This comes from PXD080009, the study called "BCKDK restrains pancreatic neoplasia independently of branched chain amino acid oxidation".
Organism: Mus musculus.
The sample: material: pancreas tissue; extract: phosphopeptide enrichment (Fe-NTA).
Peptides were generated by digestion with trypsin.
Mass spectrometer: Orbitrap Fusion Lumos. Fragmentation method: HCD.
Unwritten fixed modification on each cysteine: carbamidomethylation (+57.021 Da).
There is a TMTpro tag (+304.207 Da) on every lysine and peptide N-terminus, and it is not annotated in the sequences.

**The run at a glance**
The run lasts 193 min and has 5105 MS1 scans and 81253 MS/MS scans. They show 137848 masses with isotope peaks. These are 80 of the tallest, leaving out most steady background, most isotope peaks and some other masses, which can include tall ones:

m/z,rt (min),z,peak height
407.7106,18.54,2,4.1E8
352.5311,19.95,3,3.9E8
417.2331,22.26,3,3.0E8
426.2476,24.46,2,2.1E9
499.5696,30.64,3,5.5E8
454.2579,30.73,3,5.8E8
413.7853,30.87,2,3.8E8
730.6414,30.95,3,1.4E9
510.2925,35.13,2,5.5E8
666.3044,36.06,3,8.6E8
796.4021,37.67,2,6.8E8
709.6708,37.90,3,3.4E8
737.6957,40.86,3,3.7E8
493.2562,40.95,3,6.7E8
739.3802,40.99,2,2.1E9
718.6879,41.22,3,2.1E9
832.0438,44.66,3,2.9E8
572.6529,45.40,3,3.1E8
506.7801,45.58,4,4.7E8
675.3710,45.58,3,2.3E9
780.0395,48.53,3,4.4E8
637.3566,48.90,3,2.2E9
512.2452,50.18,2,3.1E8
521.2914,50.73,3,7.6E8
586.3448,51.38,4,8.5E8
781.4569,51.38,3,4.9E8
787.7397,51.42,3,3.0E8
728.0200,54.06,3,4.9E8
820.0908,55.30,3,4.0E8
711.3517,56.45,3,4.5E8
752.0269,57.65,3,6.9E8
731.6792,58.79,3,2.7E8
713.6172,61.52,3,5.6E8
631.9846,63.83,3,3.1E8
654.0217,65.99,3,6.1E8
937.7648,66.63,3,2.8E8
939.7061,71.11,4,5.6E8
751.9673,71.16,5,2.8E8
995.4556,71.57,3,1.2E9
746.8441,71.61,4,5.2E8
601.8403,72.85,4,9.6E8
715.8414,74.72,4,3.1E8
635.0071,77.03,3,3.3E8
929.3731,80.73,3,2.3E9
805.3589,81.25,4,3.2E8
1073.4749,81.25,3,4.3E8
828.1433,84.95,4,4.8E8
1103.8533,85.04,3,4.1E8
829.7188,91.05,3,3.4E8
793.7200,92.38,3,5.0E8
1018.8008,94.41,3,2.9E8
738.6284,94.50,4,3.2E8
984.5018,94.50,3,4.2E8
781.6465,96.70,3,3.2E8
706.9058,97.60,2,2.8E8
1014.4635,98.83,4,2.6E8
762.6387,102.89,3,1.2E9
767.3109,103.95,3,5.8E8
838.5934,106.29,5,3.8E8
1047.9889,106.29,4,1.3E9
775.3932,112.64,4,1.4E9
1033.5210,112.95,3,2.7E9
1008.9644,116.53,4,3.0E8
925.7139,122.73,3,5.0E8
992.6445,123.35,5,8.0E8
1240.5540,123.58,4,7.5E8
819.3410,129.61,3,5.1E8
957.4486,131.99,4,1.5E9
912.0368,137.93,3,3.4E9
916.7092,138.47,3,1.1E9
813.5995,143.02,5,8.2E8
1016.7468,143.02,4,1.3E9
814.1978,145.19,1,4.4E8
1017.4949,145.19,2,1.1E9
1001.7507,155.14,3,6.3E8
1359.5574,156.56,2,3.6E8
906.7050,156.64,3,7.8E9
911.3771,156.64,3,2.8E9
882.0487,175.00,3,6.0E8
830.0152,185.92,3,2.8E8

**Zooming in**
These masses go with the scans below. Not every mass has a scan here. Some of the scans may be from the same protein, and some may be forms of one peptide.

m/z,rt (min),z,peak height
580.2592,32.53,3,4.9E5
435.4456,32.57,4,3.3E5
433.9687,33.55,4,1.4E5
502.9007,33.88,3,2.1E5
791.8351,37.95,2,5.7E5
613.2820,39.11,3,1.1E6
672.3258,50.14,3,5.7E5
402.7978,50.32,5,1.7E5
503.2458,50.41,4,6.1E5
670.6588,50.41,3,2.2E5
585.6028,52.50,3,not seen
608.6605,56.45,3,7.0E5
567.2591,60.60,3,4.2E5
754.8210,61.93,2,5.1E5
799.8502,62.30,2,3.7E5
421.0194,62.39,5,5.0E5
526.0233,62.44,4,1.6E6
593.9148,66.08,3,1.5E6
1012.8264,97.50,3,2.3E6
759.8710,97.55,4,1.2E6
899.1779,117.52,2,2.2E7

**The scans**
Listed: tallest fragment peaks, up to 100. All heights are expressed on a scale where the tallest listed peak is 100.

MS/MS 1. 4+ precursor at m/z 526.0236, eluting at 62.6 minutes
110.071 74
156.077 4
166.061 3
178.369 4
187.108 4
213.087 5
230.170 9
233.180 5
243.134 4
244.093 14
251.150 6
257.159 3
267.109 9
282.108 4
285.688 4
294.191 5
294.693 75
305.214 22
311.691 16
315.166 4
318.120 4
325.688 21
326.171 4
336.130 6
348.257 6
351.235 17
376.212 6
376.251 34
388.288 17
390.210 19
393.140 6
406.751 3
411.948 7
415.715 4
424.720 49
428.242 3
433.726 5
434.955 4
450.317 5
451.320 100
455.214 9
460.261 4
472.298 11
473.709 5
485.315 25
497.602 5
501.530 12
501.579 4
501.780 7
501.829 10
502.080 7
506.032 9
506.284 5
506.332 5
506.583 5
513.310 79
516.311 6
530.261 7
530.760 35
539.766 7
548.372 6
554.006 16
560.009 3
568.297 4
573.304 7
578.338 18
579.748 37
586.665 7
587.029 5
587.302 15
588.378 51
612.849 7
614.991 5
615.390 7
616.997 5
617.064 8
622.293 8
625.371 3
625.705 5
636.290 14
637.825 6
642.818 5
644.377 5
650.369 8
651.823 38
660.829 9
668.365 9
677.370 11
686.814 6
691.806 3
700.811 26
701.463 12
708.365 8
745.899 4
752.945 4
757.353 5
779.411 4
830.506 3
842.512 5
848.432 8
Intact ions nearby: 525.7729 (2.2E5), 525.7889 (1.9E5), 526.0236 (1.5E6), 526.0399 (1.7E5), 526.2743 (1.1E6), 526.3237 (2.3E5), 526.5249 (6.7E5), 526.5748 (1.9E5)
Peptide: AHHES[+79.9663]PDLELHK, probability 99%
Explained peaks:
m/z 110.07: imm(H)
m/z 213.09: internal PD
m/z 243.13: internal LE
m/z 251.15: internal LH
m/z 257.16: b2++
m/z 267.11: internal HE
m/z 294.69: y2++
m/z 305.21: whole tag
m/z 325.69: b3++
m/z 326.17: internal PDL
m/z 348.26: a1+
m/z 351.24: y3++
m/z 376.25: b1+
m/z 390.21: b4++
m/z 406.75: y4-H2O++
m/z 424.72: b5-H3PO4++
m/z 451.32: y1+
m/z 455.21: internal PDLE
m/z 472.30: y5++
m/z 473.71: b5++
m/z 485.32: a2+
m/z 501.53: parent-H3PO4++++
m/z 501.78: parent-H3PO4++++ isotope
m/z 513.31: b2+
m/z 530.26: y10+++
m/z 530.76: b7-H3PO4++
m/z 568.30: internal PDLEL
m/z 578.34: y7++
m/z 579.75: b7++
m/z 587.30: b8-H3PO4++
m/z 588.38: y2+
m/z 612.85: y8-H3PO4++
m/z 636.29: b8++
m/z 650.37: b3+
m/z 651.82: b9-H3PO4++
m/z 677.37: y9-H3PO4++
m/z 691.81: b9-H2O++
m/z 700.81: b9++
m/z 701.46: y3+
m/z 708.37: b10-H3PO4++
m/z 745.90: y10-H3PO4++
m/z 757.35: b10++
m/z 779.41: b4+
m/z 830.51: y4+
m/z 848.43: b5-H3PO4+

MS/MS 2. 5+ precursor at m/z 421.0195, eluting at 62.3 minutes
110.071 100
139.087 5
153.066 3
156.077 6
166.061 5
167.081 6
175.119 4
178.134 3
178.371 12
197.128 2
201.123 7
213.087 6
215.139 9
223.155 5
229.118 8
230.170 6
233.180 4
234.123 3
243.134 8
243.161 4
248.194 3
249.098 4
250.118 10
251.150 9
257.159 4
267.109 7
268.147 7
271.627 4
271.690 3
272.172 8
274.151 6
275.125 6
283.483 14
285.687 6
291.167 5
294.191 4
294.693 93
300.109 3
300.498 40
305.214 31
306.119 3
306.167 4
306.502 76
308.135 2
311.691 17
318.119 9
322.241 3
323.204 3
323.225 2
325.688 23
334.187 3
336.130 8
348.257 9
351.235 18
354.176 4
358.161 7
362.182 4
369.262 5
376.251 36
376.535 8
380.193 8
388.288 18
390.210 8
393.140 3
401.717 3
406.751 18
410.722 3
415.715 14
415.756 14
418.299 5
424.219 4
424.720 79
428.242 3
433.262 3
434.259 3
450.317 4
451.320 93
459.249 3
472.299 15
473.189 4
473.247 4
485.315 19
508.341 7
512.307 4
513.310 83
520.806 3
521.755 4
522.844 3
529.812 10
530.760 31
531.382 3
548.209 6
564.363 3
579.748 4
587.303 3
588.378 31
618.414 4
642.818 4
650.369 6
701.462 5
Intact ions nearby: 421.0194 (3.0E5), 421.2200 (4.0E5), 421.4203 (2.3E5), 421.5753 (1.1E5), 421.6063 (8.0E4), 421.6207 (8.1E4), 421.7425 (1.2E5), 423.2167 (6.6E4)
The same neutral mass as scan 1, at another charge and at about the same time. The peaks in common include scan 1's b4++, b7++, y1+, y2+, y2++, y3+, y3++ and y5++.
Peptide: AHHES[+79.9663]PDLELHK, probability 99%
Explained peaks:
m/z 110.07: imm(H)
m/z 201.12: internal DL-CO
m/z 213.09: internal PD
m/z 215.14: internal LE-CO
m/z 223.16: internal LH-CO
m/z 229.12: internal DL
m/z 243.13: internal LE
m/z 249.10: internal HE-H2O
m/z 251.15: internal LH
m/z 257.16: b2++
m/z 267.11: internal HE
m/z 275.13: internal HH
m/z 294.69: y2++
m/z 305.21: whole tag
m/z 325.69: b3++
m/z 348.26: a1+
m/z 351.24: y3++
m/z 358.16: internal DLE
m/z 362.18: internal ELH-H2O
m/z 376.25: b1+
m/z 380.19: internal ELH
m/z 390.21: b4++
m/z 406.75: y4-H2O++
m/z 415.76: y4++
m/z 424.72: b5-H3PO4++
m/z 451.32: y1+
m/z 472.30: y5++
m/z 473.25: b6-H3PO4++
m/z 485.32: a2+
m/z 513.31: b2+
m/z 520.81: y6-H2O++
m/z 529.81: y6++
m/z 530.76: b7-H3PO4++
m/z 579.75: b7++
m/z 587.30: b8-H3PO4++
m/z 588.38: y2+
m/z 650.37: b3+
m/z 701.46: y3+

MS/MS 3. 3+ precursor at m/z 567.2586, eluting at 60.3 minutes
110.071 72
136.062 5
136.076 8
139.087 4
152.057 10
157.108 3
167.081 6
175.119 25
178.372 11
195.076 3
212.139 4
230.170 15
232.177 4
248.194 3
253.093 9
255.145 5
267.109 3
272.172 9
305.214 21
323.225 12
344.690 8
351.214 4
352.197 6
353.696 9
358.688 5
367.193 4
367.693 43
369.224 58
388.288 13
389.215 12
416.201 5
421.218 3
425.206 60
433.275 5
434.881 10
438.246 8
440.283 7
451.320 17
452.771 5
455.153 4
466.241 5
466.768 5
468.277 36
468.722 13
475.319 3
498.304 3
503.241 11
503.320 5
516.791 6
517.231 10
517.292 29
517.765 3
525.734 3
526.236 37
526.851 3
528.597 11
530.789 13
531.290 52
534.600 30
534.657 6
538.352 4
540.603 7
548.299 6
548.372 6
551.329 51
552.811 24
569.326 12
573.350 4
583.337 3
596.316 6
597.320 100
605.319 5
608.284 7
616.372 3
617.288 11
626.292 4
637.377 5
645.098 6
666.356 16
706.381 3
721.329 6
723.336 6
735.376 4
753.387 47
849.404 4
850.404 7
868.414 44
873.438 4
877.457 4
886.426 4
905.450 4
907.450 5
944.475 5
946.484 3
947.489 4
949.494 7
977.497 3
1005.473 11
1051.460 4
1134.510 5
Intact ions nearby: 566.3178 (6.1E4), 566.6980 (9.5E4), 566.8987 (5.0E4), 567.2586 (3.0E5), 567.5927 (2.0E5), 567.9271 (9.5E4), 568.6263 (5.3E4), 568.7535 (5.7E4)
Peptide: YEHDSDLS[+79.9663]PPR, probability 99%
Explained peaks:
m/z 110.07: imm(H)
m/z 136.08: imm(Y)
m/z 157.11: y1-H2O+
m/z 175.12: y1+
m/z 253.09: internal HD
m/z 255.15: y2-NH3+
m/z 267.11: internal EH
m/z 272.17: y2+
m/z 305.21: whole tag
m/z 351.21: y3-H2O+
m/z 352.20: y3-NH3+
m/z 358.69: b3-H2O++
m/z 367.69: b3++
m/z 369.22: y3+
m/z 416.20: b4-H2O++
m/z 425.21: b4++
m/z 438.25: y4-H3PO4+
m/z 440.28: a1+
m/z 455.15: internal HDSD
m/z 468.28: b1+
m/z 468.72: b5++
m/z 503.24: y9-H3PO4++
m/z 517.23: b6-H2O++
m/z 526.24: b6++
m/z 534.60: parent-H3PO4+++
m/z 551.33: y5-H3PO4+
m/z 569.33: a2+
m/z 597.32: b2+
m/z 617.29: b8-H3PO4++
m/z 666.36: y6-H3PO4+
m/z 706.38: a3+
m/z 753.39: y7-H3PO4+
m/z 849.40: b4+
m/z 868.41: y8-H3PO4+
m/z 1005.47: y9-H3PO4+
m/z 1051.46: b6+
m/z 1134.51: y10-H3PO4+

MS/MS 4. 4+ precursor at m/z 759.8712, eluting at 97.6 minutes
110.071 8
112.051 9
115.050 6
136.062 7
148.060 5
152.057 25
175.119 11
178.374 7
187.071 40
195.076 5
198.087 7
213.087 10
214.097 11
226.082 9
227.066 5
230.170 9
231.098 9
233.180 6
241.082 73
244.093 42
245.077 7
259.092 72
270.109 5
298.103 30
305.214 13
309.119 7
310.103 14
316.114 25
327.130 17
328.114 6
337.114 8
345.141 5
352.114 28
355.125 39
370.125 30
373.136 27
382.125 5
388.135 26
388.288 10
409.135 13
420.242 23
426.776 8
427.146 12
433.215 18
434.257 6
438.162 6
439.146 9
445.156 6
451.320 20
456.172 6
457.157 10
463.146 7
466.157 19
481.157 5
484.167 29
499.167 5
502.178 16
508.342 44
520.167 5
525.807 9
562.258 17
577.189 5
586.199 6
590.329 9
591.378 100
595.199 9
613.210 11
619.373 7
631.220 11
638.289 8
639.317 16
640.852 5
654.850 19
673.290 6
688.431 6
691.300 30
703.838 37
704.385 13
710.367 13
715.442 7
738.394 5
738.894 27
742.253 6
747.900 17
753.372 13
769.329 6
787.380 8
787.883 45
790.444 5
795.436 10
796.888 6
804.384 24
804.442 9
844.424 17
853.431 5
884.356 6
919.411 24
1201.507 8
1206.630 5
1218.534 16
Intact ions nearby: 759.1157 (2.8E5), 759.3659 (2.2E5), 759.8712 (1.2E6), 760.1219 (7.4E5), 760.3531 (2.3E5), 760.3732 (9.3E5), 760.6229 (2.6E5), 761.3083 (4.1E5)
Peptide: KDS[+79.9663]EEEVSLLGNQDIEEGNSR, probability 99%
Explained peaks:
m/z 175.12: y1+
m/z 298.10: internal EEG-H2O
m/z 305.21: whole tag
m/z 316.11: internal EEG
m/z 370.13: internal EEE-H2O
m/z 388.14: internal EEE
m/z 426.78: b2++
m/z 433.22: y4+
m/z 525.81: b4-H3PO4++
m/z 562.26: y5+
m/z 590.33: b5-H3PO4++
m/z 639.32: b5++
m/z 654.85: b6-H3PO4++
m/z 673.29: y6-H2O+
m/z 691.30: y6+
m/z 703.84: b6++
m/z 704.39: b7-H3PO4++
m/z 747.90: b8-H3PO4++
m/z 753.37: b7++
m/z 787.88: b8-H2O++
m/z 796.89: b8++
m/z 804.38: y7+
m/z 804.44: b9-H3PO4++
m/z 844.42: b9-H2O++
m/z 853.43: b9++
m/z 919.41: y8+
m/z 1201.51: y11-NH3+
m/z 1218.53: y11+

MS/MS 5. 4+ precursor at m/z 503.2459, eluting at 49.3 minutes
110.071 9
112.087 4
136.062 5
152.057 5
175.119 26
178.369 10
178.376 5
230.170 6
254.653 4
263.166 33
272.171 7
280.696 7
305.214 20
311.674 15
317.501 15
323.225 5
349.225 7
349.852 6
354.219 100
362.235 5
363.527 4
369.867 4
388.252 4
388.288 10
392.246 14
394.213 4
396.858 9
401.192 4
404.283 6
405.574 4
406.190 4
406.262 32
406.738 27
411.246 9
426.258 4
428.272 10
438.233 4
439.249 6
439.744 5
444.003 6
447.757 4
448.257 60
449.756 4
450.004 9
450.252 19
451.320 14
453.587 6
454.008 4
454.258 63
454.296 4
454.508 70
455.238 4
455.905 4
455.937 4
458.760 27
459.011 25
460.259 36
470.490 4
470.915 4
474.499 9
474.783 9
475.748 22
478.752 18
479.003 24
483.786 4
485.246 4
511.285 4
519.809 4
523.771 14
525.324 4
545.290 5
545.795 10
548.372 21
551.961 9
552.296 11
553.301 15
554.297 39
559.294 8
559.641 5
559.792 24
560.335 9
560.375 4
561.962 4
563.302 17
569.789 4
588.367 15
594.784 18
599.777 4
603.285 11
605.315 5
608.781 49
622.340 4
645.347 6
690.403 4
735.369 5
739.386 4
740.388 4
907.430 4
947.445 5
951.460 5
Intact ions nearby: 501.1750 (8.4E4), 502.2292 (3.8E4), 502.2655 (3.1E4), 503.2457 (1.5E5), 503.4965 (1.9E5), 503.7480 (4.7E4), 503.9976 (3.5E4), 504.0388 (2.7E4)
Peptide: VRHDT[+79.9663]PDLS[+79.9663]PPRR, probability 99%
Explained peaks:
m/z 110.07: imm(H)
m/z 112.09: imm(R-NH3)
m/z 175.12: y1+
m/z 254.65: y4-NH3++
m/z 263.17: y4++
m/z 280.70: b2++
m/z 305.21: whole tag
m/z 349.23: b3++
m/z 354.22: y6-H3PO4++
m/z 404.28: b1+
m/z 406.74: b4++
m/z 411.25: y3-NH3+
m/z 428.27: y3+
m/z 448.26: b5-H3PO4++
m/z 460.26: y8-H3PO4++
m/z 478.75: parent-H3PO4++++
m/z 479.00: parent-H3PO4++++ isotope
m/z 525.32: y4+
m/z 554.30: b7-H3PO4++
m/z 603.29: b7++

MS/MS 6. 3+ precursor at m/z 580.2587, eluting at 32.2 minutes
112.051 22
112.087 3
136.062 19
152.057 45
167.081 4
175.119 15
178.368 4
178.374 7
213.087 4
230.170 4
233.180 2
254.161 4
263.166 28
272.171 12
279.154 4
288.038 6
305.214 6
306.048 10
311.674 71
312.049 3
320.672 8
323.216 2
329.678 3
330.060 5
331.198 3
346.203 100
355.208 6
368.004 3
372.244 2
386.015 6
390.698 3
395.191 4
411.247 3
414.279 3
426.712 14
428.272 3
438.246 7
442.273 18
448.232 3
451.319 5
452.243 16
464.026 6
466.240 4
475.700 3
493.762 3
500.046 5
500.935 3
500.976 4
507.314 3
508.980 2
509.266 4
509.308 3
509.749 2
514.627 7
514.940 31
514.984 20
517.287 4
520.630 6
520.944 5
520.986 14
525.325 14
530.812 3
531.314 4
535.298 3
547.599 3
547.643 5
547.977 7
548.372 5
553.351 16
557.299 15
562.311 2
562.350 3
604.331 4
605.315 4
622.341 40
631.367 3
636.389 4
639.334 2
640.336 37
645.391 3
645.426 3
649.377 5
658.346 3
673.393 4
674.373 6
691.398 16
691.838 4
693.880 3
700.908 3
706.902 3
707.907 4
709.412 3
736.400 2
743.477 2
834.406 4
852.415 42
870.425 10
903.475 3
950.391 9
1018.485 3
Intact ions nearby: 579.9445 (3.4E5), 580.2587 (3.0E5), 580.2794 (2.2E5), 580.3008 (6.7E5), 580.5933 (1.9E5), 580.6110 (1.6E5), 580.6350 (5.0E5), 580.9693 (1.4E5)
Peptide: HDT[+79.9663]PDPS[+79.9663]PPRR, probability 99%
Explained peaks:
m/z 112.09: imm(R-NH3)
m/z 175.12: y1+
m/z 263.17: y4++
m/z 279.15: b2++
m/z 305.21: whole tag
m/z 320.67: b3-H3PO4++
m/z 346.20: y6-H3PO4++
m/z 395.19: y6++
m/z 411.25: y3-NH3+
m/z 414.28: a1+
m/z 426.71: b5-H3PO4++
m/z 428.27: y3+
m/z 442.27: b1+
m/z 452.24: y8-H3PO4++
m/z 475.70: b5++
m/z 507.31: y4-H2O+
m/z 525.33: y4+
m/z 547.60: parent-H3PO4+++
m/z 557.30: b2+
m/z 640.34: b3-H3PO4+
m/z 691.40: y6-H3PO4+
m/z 852.42: b5-H3PO4+
m/z 903.48: y8-H3PO4+
m/z 950.39: b5+

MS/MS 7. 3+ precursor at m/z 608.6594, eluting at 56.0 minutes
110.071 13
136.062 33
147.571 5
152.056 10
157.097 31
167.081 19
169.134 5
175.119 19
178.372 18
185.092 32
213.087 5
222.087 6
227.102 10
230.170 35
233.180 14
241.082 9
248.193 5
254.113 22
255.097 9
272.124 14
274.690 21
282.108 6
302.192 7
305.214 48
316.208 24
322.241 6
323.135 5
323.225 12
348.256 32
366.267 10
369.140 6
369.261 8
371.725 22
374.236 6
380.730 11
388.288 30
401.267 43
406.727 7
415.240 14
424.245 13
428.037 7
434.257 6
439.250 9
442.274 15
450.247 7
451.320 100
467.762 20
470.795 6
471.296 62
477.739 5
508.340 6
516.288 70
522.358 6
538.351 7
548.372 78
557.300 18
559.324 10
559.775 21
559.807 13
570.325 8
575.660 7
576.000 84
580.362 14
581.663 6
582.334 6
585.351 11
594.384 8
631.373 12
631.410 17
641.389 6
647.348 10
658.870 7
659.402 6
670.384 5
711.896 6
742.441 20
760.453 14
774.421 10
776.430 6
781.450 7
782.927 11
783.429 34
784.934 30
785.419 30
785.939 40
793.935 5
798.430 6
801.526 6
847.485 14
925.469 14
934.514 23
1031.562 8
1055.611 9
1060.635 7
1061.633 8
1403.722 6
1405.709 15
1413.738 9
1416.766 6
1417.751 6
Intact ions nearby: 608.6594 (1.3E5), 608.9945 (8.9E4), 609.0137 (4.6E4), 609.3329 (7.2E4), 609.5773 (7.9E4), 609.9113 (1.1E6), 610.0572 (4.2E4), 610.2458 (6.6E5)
Peptide: HDLDAS[+79.9663]PPRK, probability 95%
Explained peaks:
m/z 110.07: imm(H)
m/z 305.21: whole tag
m/z 401.27: y4++
m/z 442.27: b1+
m/z 451.32: y1+
m/z 471.30: y6-H3PO4++
m/z 557.30: b2+
m/z 576.00: parent-H3PO4+++
m/z 585.35: y8-H3PO4++
m/z 670.38: b3+
m/z 801.53: y4+
m/z 925.47: b6-H3PO4+

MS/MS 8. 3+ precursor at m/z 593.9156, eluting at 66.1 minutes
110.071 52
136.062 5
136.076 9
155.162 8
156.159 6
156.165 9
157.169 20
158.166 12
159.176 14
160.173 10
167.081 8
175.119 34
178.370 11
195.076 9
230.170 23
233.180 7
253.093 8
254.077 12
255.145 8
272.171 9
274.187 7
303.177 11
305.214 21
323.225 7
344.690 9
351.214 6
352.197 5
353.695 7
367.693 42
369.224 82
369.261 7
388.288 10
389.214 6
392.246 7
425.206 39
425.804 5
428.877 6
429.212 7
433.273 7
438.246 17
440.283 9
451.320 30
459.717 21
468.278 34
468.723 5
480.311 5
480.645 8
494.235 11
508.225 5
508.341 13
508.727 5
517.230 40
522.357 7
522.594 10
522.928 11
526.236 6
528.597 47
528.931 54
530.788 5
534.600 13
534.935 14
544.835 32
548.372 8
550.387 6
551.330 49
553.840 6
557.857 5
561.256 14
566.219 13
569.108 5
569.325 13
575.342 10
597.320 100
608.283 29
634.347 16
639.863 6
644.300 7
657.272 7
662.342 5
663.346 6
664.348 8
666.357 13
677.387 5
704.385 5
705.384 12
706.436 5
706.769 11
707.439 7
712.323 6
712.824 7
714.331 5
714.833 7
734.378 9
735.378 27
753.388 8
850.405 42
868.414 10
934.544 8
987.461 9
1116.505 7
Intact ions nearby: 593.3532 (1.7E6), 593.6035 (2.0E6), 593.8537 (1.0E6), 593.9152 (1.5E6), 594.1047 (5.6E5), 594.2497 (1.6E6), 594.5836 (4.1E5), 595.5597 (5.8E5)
Against scan 3, this peptide measures about 79.97 Da heavier. Shared peaks include scan 3's b1+, b2+, b3++, b4++, y1+, y2+ and y3+. Moved by the same mass, divided by the ion's charge: scan 3's b6++ to 566.22.
Peptide: YEHDS[+79.9663]DLS[+79.9663]PPR, probability 99%
Explained peaks:
m/z 110.07: imm(H)
m/z 136.08: imm(Y)
m/z 175.12: y1+
m/z 253.09: internal HD
m/z 255.15: y2-NH3+
m/z 272.17: y2+
m/z 305.21: whole tag
m/z 351.21: y3-H2O+
m/z 352.20: y3-NH3+
m/z 367.69: b3++
m/z 369.22: y3+
m/z 425.21: b4++
m/z 438.25: y4-H3PO4+
m/z 440.28: a1+
m/z 459.72: b5-H3PO4++
m/z 468.28: b1+
m/z 517.23: b6-H3PO4++
m/z 551.33: y5-H3PO4+
m/z 561.26: parent-H3PO4+++
m/z 566.22: b6++
m/z 569.33: a2+
m/z 597.32: b2+
m/z 657.27: b8-H3PO4++
m/z 666.36: y6-H3PO4+
m/z 734.38: b3+

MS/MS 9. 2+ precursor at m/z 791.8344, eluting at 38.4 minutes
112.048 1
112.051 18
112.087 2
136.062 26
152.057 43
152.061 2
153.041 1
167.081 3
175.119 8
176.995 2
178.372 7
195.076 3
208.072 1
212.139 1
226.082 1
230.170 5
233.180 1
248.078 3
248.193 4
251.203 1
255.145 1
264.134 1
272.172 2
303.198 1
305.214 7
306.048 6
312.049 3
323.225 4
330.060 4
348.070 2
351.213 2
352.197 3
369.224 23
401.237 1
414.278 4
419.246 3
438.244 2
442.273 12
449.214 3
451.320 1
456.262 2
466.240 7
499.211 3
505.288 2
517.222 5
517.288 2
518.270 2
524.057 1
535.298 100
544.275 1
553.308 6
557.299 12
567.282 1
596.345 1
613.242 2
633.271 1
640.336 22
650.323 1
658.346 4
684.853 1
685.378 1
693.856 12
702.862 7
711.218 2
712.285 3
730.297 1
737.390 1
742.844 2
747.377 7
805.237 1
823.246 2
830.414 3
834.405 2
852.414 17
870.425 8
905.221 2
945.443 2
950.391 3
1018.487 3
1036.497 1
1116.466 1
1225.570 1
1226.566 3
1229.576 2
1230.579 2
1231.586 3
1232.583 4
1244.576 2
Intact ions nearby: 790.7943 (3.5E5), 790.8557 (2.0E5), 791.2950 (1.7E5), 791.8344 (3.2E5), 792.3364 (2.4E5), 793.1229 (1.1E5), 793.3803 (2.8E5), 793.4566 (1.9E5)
Against scan 6, this peptide measures about 156.10 Da lighter. The peaks in common include scan 6's b1+, b2+, b5+ and y1+. Moved by the same mass: scan 6's y3+ to 272.17 (y2+ here), y4+ to 369.22 (y3+ here).
Peptide: HDT[+79.9663]PDPS[+79.9663]PPR, probability 99%
Explained peaks:
m/z 112.09: imm(R-NH3)
m/z 175.12: y1+
m/z 255.15: y2-NH3+
m/z 272.17: y2+
m/z 305.21: whole tag
m/z 351.21: y3-H2O+
m/z 352.20: y3-NH3+
m/z 369.22: y3+
m/z 414.28: a1+
m/z 438.24: y4-H3PO4+
m/z 442.27: b1+
m/z 535.30: y5-H3PO4+
m/z 557.30: b2+
m/z 633.27: y5+
m/z 640.34: b3-H3PO4+
m/z 650.32: y6-H3PO4+
m/z 730.30: y6-H2O+
m/z 737.39: b4-H3PO4+
m/z 742.84: parent-H3PO4++
m/z 747.38: y7-H3PO4+
m/z 852.41: b5-H3PO4+
m/z 950.39: b5+
m/z 1116.47: b7-H3PO4+

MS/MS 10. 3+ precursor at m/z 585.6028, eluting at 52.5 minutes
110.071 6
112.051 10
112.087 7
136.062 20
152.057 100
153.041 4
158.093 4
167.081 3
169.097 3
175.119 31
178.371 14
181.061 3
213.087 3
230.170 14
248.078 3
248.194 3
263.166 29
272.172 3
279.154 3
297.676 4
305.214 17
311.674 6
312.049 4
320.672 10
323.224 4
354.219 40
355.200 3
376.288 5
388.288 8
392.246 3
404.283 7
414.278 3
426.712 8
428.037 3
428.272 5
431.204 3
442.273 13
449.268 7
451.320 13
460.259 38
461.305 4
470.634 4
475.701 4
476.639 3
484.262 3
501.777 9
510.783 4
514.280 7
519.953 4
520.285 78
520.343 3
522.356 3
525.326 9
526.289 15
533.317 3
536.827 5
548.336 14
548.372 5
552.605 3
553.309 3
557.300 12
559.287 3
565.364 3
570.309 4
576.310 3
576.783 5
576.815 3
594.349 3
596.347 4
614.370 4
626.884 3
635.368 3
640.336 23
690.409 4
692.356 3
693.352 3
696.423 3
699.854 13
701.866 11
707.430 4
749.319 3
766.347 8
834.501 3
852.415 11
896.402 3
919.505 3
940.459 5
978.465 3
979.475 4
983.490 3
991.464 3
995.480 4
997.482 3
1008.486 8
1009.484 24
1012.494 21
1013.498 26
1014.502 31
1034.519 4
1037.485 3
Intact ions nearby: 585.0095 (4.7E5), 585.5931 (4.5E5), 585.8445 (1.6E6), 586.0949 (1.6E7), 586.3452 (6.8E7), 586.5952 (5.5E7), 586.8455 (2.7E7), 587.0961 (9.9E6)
Compared with scan 5, the neutral mass is about 255.17 Da lighter. Shared peaks include that scan's y1+, y3+, y4+ and y4++. Moved by the same mass, divided by the ion's charge: that scan's b4++ to 279.15 (b2++ here), b7++ to 475.70 (b5++ here).
Peptide: HDT[+79.9663]PDLS[+79.9663]PPRR, probability 99%
Explained peaks:
m/z 110.07: imm(H)
m/z 112.09: imm(R-NH3)
m/z 158.09: y1-NH3+
m/z 175.12: y1+
m/z 263.17: y4++
m/z 279.15: b2++
m/z 297.68: y5-H3PO4++
m/z 305.21: whole tag
m/z 320.67: b3-H3PO4++
m/z 354.22: y6-H3PO4++
m/z 414.28: a1+
m/z 426.71: b5-H3PO4++
m/z 428.27: y3+
m/z 442.27: b1+
m/z 460.26: y8-H3PO4++
m/z 475.70: b5++
m/z 525.33: y4+
m/z 557.30: b2+
m/z 594.35: y5-H3PO4+
m/z 640.34: b3-H3PO4+
m/z 707.43: y6-H3PO4+
m/z 852.42: b5-H3PO4+
m/z 919.51: y8-H3PO4+

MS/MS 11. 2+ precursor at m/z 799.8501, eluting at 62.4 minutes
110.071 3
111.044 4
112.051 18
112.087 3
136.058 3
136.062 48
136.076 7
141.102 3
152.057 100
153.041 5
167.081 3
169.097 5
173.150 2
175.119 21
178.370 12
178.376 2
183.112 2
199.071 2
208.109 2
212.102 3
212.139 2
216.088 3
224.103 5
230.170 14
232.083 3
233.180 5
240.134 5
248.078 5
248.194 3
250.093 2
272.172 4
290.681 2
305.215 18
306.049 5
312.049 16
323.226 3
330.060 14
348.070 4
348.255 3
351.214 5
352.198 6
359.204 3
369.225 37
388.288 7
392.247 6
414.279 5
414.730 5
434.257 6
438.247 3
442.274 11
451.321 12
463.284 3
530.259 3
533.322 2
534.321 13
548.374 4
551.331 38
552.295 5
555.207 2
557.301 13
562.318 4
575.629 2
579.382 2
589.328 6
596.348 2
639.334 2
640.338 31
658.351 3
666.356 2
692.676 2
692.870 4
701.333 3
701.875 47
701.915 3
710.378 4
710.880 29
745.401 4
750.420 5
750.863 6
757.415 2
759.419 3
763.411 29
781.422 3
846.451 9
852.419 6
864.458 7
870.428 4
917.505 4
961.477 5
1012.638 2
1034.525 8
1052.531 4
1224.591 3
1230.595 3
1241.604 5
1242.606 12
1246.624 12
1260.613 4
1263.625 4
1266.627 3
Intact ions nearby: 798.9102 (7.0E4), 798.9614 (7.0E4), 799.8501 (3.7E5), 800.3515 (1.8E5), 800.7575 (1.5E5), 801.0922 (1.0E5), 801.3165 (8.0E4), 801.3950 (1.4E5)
Against scan 10, the neutral mass is about 156.10 Da lighter. Shared peaks include scan 10's b1+, b2+ and y1+. Moved by the same mass: that scan's y3+ to 272.17 (y2+ here), y4+ to 369.23 (y3+ here).
Peptide: HDT[+79.9663]PDLS[+79.9663]PPR, probability 99%
Explained peaks:
m/z 110.07: imm(H)
m/z 112.09: imm(R-NH3)
m/z 175.12: y1+
m/z 272.17: y2+
m/z 305.22: whole tag
m/z 351.21: y3-H2O+
m/z 352.20: y3-NH3+
m/z 369.23: y3+
m/z 414.28: a1+
m/z 438.25: y4-H3PO4+
m/z 442.27: b1+
m/z 551.33: y5-H3PO4+
m/z 557.30: b2+
m/z 640.34: b3-H3PO4+
m/z 666.36: y6-H3PO4+
m/z 750.86: parent-H3PO4++
m/z 763.41: y7-H3PO4+
m/z 852.42: b5-H3PO4+

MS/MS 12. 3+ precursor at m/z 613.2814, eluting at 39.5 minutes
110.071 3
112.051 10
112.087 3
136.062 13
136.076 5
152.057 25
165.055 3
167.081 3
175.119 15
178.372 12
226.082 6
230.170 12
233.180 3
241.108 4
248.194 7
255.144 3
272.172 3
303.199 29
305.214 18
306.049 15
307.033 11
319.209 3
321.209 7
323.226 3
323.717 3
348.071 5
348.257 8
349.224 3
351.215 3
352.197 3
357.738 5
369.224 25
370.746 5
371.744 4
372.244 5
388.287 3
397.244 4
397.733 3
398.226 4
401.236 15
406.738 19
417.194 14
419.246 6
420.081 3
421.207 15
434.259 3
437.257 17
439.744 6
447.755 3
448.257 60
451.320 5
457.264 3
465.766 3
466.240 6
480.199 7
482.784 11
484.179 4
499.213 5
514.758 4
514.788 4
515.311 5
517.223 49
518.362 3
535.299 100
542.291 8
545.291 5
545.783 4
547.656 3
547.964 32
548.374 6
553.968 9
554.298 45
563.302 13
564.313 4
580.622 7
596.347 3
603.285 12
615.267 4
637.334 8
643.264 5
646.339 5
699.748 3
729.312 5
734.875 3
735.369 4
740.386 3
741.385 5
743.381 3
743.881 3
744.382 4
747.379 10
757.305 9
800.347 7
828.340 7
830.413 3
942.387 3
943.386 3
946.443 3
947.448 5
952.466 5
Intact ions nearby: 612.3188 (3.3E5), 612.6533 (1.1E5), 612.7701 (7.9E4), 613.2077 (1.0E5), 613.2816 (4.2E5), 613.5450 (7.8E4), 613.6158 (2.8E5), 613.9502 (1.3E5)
Against scan 9, the neutral mass is about 255.17 Da heavier. Shared peaks include scan 9's y1+, y2+ and y3+.
Peptide: VRHDT[+79.9663]PDPS[+79.9663]PPR, probability 99%
Explained peaks:
m/z 110.07: imm(H)
m/z 112.09: imm(R-NH3)
m/z 175.12: y1+
m/z 255.14: y2-NH3+
m/z 272.17: y2+
m/z 305.21: whole tag
m/z 349.22: b3++
m/z 351.22: y3-H2O+
m/z 352.20: y3-NH3+
m/z 369.22: y3+
m/z 397.73: b4-H2O++
m/z 398.23: b4-NH3++
m/z 406.74: b4++
m/z 448.26: b5-H3PO4++
m/z 535.30: y5-H3PO4+
m/z 554.30: b7-H3PO4++
m/z 580.62: parent-H3PO4+++
m/z 603.29: b7++
m/z 615.27: y5-H2O+
m/z 747.38: y7-H3PO4+

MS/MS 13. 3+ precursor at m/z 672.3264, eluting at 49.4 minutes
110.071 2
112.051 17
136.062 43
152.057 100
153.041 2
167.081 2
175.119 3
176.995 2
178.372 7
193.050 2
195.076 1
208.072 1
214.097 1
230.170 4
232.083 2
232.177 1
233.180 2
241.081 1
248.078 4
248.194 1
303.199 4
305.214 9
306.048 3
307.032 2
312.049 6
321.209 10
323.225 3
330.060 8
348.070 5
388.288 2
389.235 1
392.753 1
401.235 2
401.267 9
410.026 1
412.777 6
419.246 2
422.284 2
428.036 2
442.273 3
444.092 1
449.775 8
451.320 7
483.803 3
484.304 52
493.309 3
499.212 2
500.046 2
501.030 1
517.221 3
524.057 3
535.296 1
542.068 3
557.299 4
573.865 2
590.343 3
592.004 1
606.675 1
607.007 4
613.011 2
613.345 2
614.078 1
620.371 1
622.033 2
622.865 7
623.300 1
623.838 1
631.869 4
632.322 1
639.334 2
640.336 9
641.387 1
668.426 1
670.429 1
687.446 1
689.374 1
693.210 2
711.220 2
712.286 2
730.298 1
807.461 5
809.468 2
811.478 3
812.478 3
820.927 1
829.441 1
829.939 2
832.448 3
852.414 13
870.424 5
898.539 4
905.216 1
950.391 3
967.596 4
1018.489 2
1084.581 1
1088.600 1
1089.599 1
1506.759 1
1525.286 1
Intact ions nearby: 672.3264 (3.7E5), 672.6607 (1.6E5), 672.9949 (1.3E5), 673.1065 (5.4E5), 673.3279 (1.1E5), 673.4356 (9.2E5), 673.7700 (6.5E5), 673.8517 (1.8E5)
Compared with scan 9, the neutral mass is about 432.30 Da heavier. The peaks in common include scan 9's b1+, b2+ and b5+.
Peptide: HDT[+79.9663]PDPS[+79.9663]PPRK, probability 99%
Explained peaks:
m/z 110.07: imm(H)
m/z 305.21: whole tag
m/z 392.75: y4-NH3++
m/z 401.27: y4++
m/z 442.27: b1+
m/z 451.32: y1+
m/z 484.30: y6-H3PO4++
m/z 557.30: b2+
m/z 590.34: y8-H3PO4++
m/z 639.33: y8++
m/z 640.34: b3-H3PO4+
m/z 687.45: y3-NH3+
m/z 852.41: b5-H3PO4+
m/z 950.39: b5+
m/z 967.60: y6-H3PO4+

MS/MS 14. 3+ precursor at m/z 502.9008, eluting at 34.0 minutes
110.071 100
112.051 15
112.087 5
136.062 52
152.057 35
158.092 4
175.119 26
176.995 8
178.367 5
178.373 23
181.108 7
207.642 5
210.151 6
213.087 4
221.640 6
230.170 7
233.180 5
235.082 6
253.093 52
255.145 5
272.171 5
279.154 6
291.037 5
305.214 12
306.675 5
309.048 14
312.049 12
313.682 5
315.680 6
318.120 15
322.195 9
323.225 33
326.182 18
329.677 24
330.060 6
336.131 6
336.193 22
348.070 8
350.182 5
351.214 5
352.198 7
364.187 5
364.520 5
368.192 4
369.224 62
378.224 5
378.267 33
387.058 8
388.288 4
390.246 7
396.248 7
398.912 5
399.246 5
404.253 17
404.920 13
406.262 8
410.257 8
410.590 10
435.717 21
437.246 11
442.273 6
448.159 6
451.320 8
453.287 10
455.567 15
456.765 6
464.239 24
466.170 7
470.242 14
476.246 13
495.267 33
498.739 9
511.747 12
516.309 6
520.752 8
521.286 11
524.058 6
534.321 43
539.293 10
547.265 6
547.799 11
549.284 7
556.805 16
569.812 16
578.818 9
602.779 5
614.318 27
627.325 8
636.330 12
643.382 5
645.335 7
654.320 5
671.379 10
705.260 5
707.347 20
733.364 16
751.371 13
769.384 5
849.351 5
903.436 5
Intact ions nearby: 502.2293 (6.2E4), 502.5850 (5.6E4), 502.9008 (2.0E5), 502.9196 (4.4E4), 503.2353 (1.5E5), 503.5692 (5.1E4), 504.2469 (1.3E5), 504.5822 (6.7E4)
Peptide: HDTPDTS[+79.9663]PPR, probability 90%; HDTPDT[+79.9663]SPPR, probability 10%
Explained peaks for the leading candidate:
m/z 110.07: imm(H)
m/z 112.09: imm(R-NH3)
m/z 158.09: y1-NH3+
m/z 175.12: y1+
m/z 221.64: b1++
m/z 255.15: y2-NH3+
m/z 272.17: y2+
m/z 279.15: b2++
m/z 305.21: whole tag
m/z 329.68: b3++
m/z 351.21: y3-H2O+
m/z 352.20: y3-NH3+
m/z 369.22: y3+
m/z 435.72: b5++
m/z 442.27: b1+
m/z 470.24: parent-H3PO4+++
m/z 520.75: b7-H3PO4++
m/z 539.29: b2-H2O+
m/z 654.32: y6-H3PO4+
m/z 751.37: y7-H3PO4+
m/z 849.35: y7+

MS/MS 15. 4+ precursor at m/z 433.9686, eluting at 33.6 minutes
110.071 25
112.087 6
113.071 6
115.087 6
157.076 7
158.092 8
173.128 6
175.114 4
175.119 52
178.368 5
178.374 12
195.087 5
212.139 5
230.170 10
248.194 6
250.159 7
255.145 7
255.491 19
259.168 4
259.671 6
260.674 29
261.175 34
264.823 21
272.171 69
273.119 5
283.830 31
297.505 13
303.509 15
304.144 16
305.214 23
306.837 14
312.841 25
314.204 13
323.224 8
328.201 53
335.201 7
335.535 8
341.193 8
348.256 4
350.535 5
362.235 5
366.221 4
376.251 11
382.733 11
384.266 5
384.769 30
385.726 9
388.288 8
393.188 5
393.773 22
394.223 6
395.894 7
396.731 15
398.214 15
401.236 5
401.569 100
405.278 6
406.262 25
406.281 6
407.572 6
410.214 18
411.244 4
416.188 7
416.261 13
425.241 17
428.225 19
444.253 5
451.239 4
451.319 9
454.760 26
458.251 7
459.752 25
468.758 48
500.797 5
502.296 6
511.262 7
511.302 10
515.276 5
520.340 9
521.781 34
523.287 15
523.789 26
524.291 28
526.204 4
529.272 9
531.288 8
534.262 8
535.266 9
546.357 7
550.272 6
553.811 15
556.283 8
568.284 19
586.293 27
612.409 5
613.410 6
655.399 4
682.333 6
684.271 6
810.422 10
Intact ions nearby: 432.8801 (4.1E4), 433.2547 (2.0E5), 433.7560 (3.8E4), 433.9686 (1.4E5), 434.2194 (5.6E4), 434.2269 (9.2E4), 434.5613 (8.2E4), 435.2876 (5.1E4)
Peptide: RGHHGSLGTSS[+79.9663]PR, probability 95%
Explained peaks:
m/z 110.07: imm(H)
m/z 112.09: imm(R-NH3)
m/z 158.09: y1-NH3+
m/z 175.12: y1+
m/z 255.15: y2-NH3+
m/z 259.67: b2++
m/z 264.82: b4+++
m/z 272.17: y2+
m/z 283.83: b5+++
m/z 305.21: whole tag
m/z 312.84: b6+++
m/z 328.20: b3++
m/z 341.19: y3-H3PO4+
m/z 350.54: b7+++
m/z 396.73: b4++
m/z 425.24: b5++
m/z 428.23: y4-H3PO4+
m/z 459.75: b6-H2O++
m/z 468.76: b6++
m/z 526.20: y4+
m/z 529.27: y5-H3PO4+
m/z 553.81: b8++
m/z 586.29: y6-H3PO4+
m/z 655.40: b3+
m/z 684.27: y6+

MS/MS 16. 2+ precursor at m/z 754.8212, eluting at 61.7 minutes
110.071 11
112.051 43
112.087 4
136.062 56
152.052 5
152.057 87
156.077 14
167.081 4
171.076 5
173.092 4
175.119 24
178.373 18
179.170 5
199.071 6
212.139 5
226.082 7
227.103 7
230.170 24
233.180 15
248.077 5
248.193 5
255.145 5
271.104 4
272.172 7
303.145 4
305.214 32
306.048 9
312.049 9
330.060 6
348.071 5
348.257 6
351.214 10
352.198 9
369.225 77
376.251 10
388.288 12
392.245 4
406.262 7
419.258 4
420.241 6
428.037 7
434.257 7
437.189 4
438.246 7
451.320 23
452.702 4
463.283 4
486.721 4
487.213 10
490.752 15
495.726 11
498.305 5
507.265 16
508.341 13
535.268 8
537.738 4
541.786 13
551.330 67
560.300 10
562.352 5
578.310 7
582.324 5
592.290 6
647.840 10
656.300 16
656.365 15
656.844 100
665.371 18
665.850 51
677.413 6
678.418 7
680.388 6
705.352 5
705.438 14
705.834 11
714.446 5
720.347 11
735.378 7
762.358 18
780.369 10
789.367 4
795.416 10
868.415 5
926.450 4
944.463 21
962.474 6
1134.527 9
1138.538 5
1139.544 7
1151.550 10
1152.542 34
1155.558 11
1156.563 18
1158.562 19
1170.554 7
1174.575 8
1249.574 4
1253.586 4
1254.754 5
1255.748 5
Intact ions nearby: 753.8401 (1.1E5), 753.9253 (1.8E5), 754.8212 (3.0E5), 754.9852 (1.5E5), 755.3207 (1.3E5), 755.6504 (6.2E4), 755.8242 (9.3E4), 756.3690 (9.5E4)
Peptide: ASDS[+79.9663]DLS[+79.9663]PPR, probability 95%; AS[+79.9663]DSDLS[+79.9663]PPR, probability 5%
Explained peaks for the leading candidate:
m/z 112.09: imm(R-NH3)
m/z 175.12: y1+
m/z 255.15: y2-NH3+
m/z 272.17: y2+
m/z 305.21: whole tag
m/z 348.26: a1+
m/z 351.21: y3-H2O+
m/z 352.20: y3-NH3+
m/z 369.23: y3+
m/z 376.25: b1+
m/z 438.25: y4-H3PO4+
m/z 463.28: b2+
m/z 551.33: y5-H3PO4+
m/z 560.30: b3-H2O+
m/z 578.31: b3+
m/z 705.83: parent-H3PO4++
m/z 762.36: b5-H3PO4+

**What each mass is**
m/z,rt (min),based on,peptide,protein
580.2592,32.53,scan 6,HDT[+79.9663]PDPS[+79.9663]PPRR,Bud13
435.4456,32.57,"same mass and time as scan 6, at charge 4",HDT[+79.9663]PDPS[+79.9663]PPRR,Bud13
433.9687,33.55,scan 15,RGHHGSLGTSS[+79.9663]PR,Bud13
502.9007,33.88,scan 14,HDTPDTS[+79.9663]PPR (site uncertain),Bud13
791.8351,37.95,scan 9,HDT[+79.9663]PDPS[+79.9663]PPR,Bud13
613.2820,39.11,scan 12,VRHDT[+79.9663]PDPS[+79.9663]PPR,Bud13
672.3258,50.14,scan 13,HDT[+79.9663]PDPS[+79.9663]PPRK,Bud13
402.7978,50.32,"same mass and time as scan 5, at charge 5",VRHDT[+79.9663]PDLS[+79.9663]PPRR,Bud13
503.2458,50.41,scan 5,VRHDT[+79.9663]PDLS[+79.9663]PPRR,Bud13
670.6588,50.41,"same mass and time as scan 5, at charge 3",VRHDT[+79.9663]PDLS[+79.9663]PPRR,Bud13
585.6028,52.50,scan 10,HDT[+79.9663]PDLS[+79.9663]PPRR,Bud13
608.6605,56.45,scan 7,HDLDAS[+79.9663]PPRK,Bud13
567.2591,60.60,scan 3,YEHDSDLS[+79.9663]PPR,Bud13
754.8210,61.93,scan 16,ASDS[+79.9663]DLS[+79.9663]PPR (site uncertain),Bud13
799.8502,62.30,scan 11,HDT[+79.9663]PDLS[+79.9663]PPR,Bud13
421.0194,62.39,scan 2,AHHES[+79.9663]PDLELHK,Bud13
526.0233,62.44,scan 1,AHHES[+79.9663]PDLELHK,Bud13
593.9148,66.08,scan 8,YEHDS[+79.9663]DLS[+79.9663]PPR,Bud13
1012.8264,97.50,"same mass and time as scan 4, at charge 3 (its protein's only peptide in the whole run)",KDS[+79.9663]EEEVSLLGNQDIEEGNSR,Atp6v0a2 (rests on one peptide)
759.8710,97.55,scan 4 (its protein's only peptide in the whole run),KDS[+79.9663]EEEVSLLGNQDIEEGNSR,Atp6v0a2 (rests on one peptide)
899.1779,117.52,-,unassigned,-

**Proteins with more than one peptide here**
- Scans 1, 2, 3, 5, 6, 7, 8, 9, 10, 11, 12, 13, 14, 15 and 16: 13 peptides of BUD13 homolog (Bud13, Q8R149). These scans cover residues 129-138, 142-152, 181-204, 218-229, 233-242, 254-266, 293-304, 337-347 and 370-379 of its 637 residues.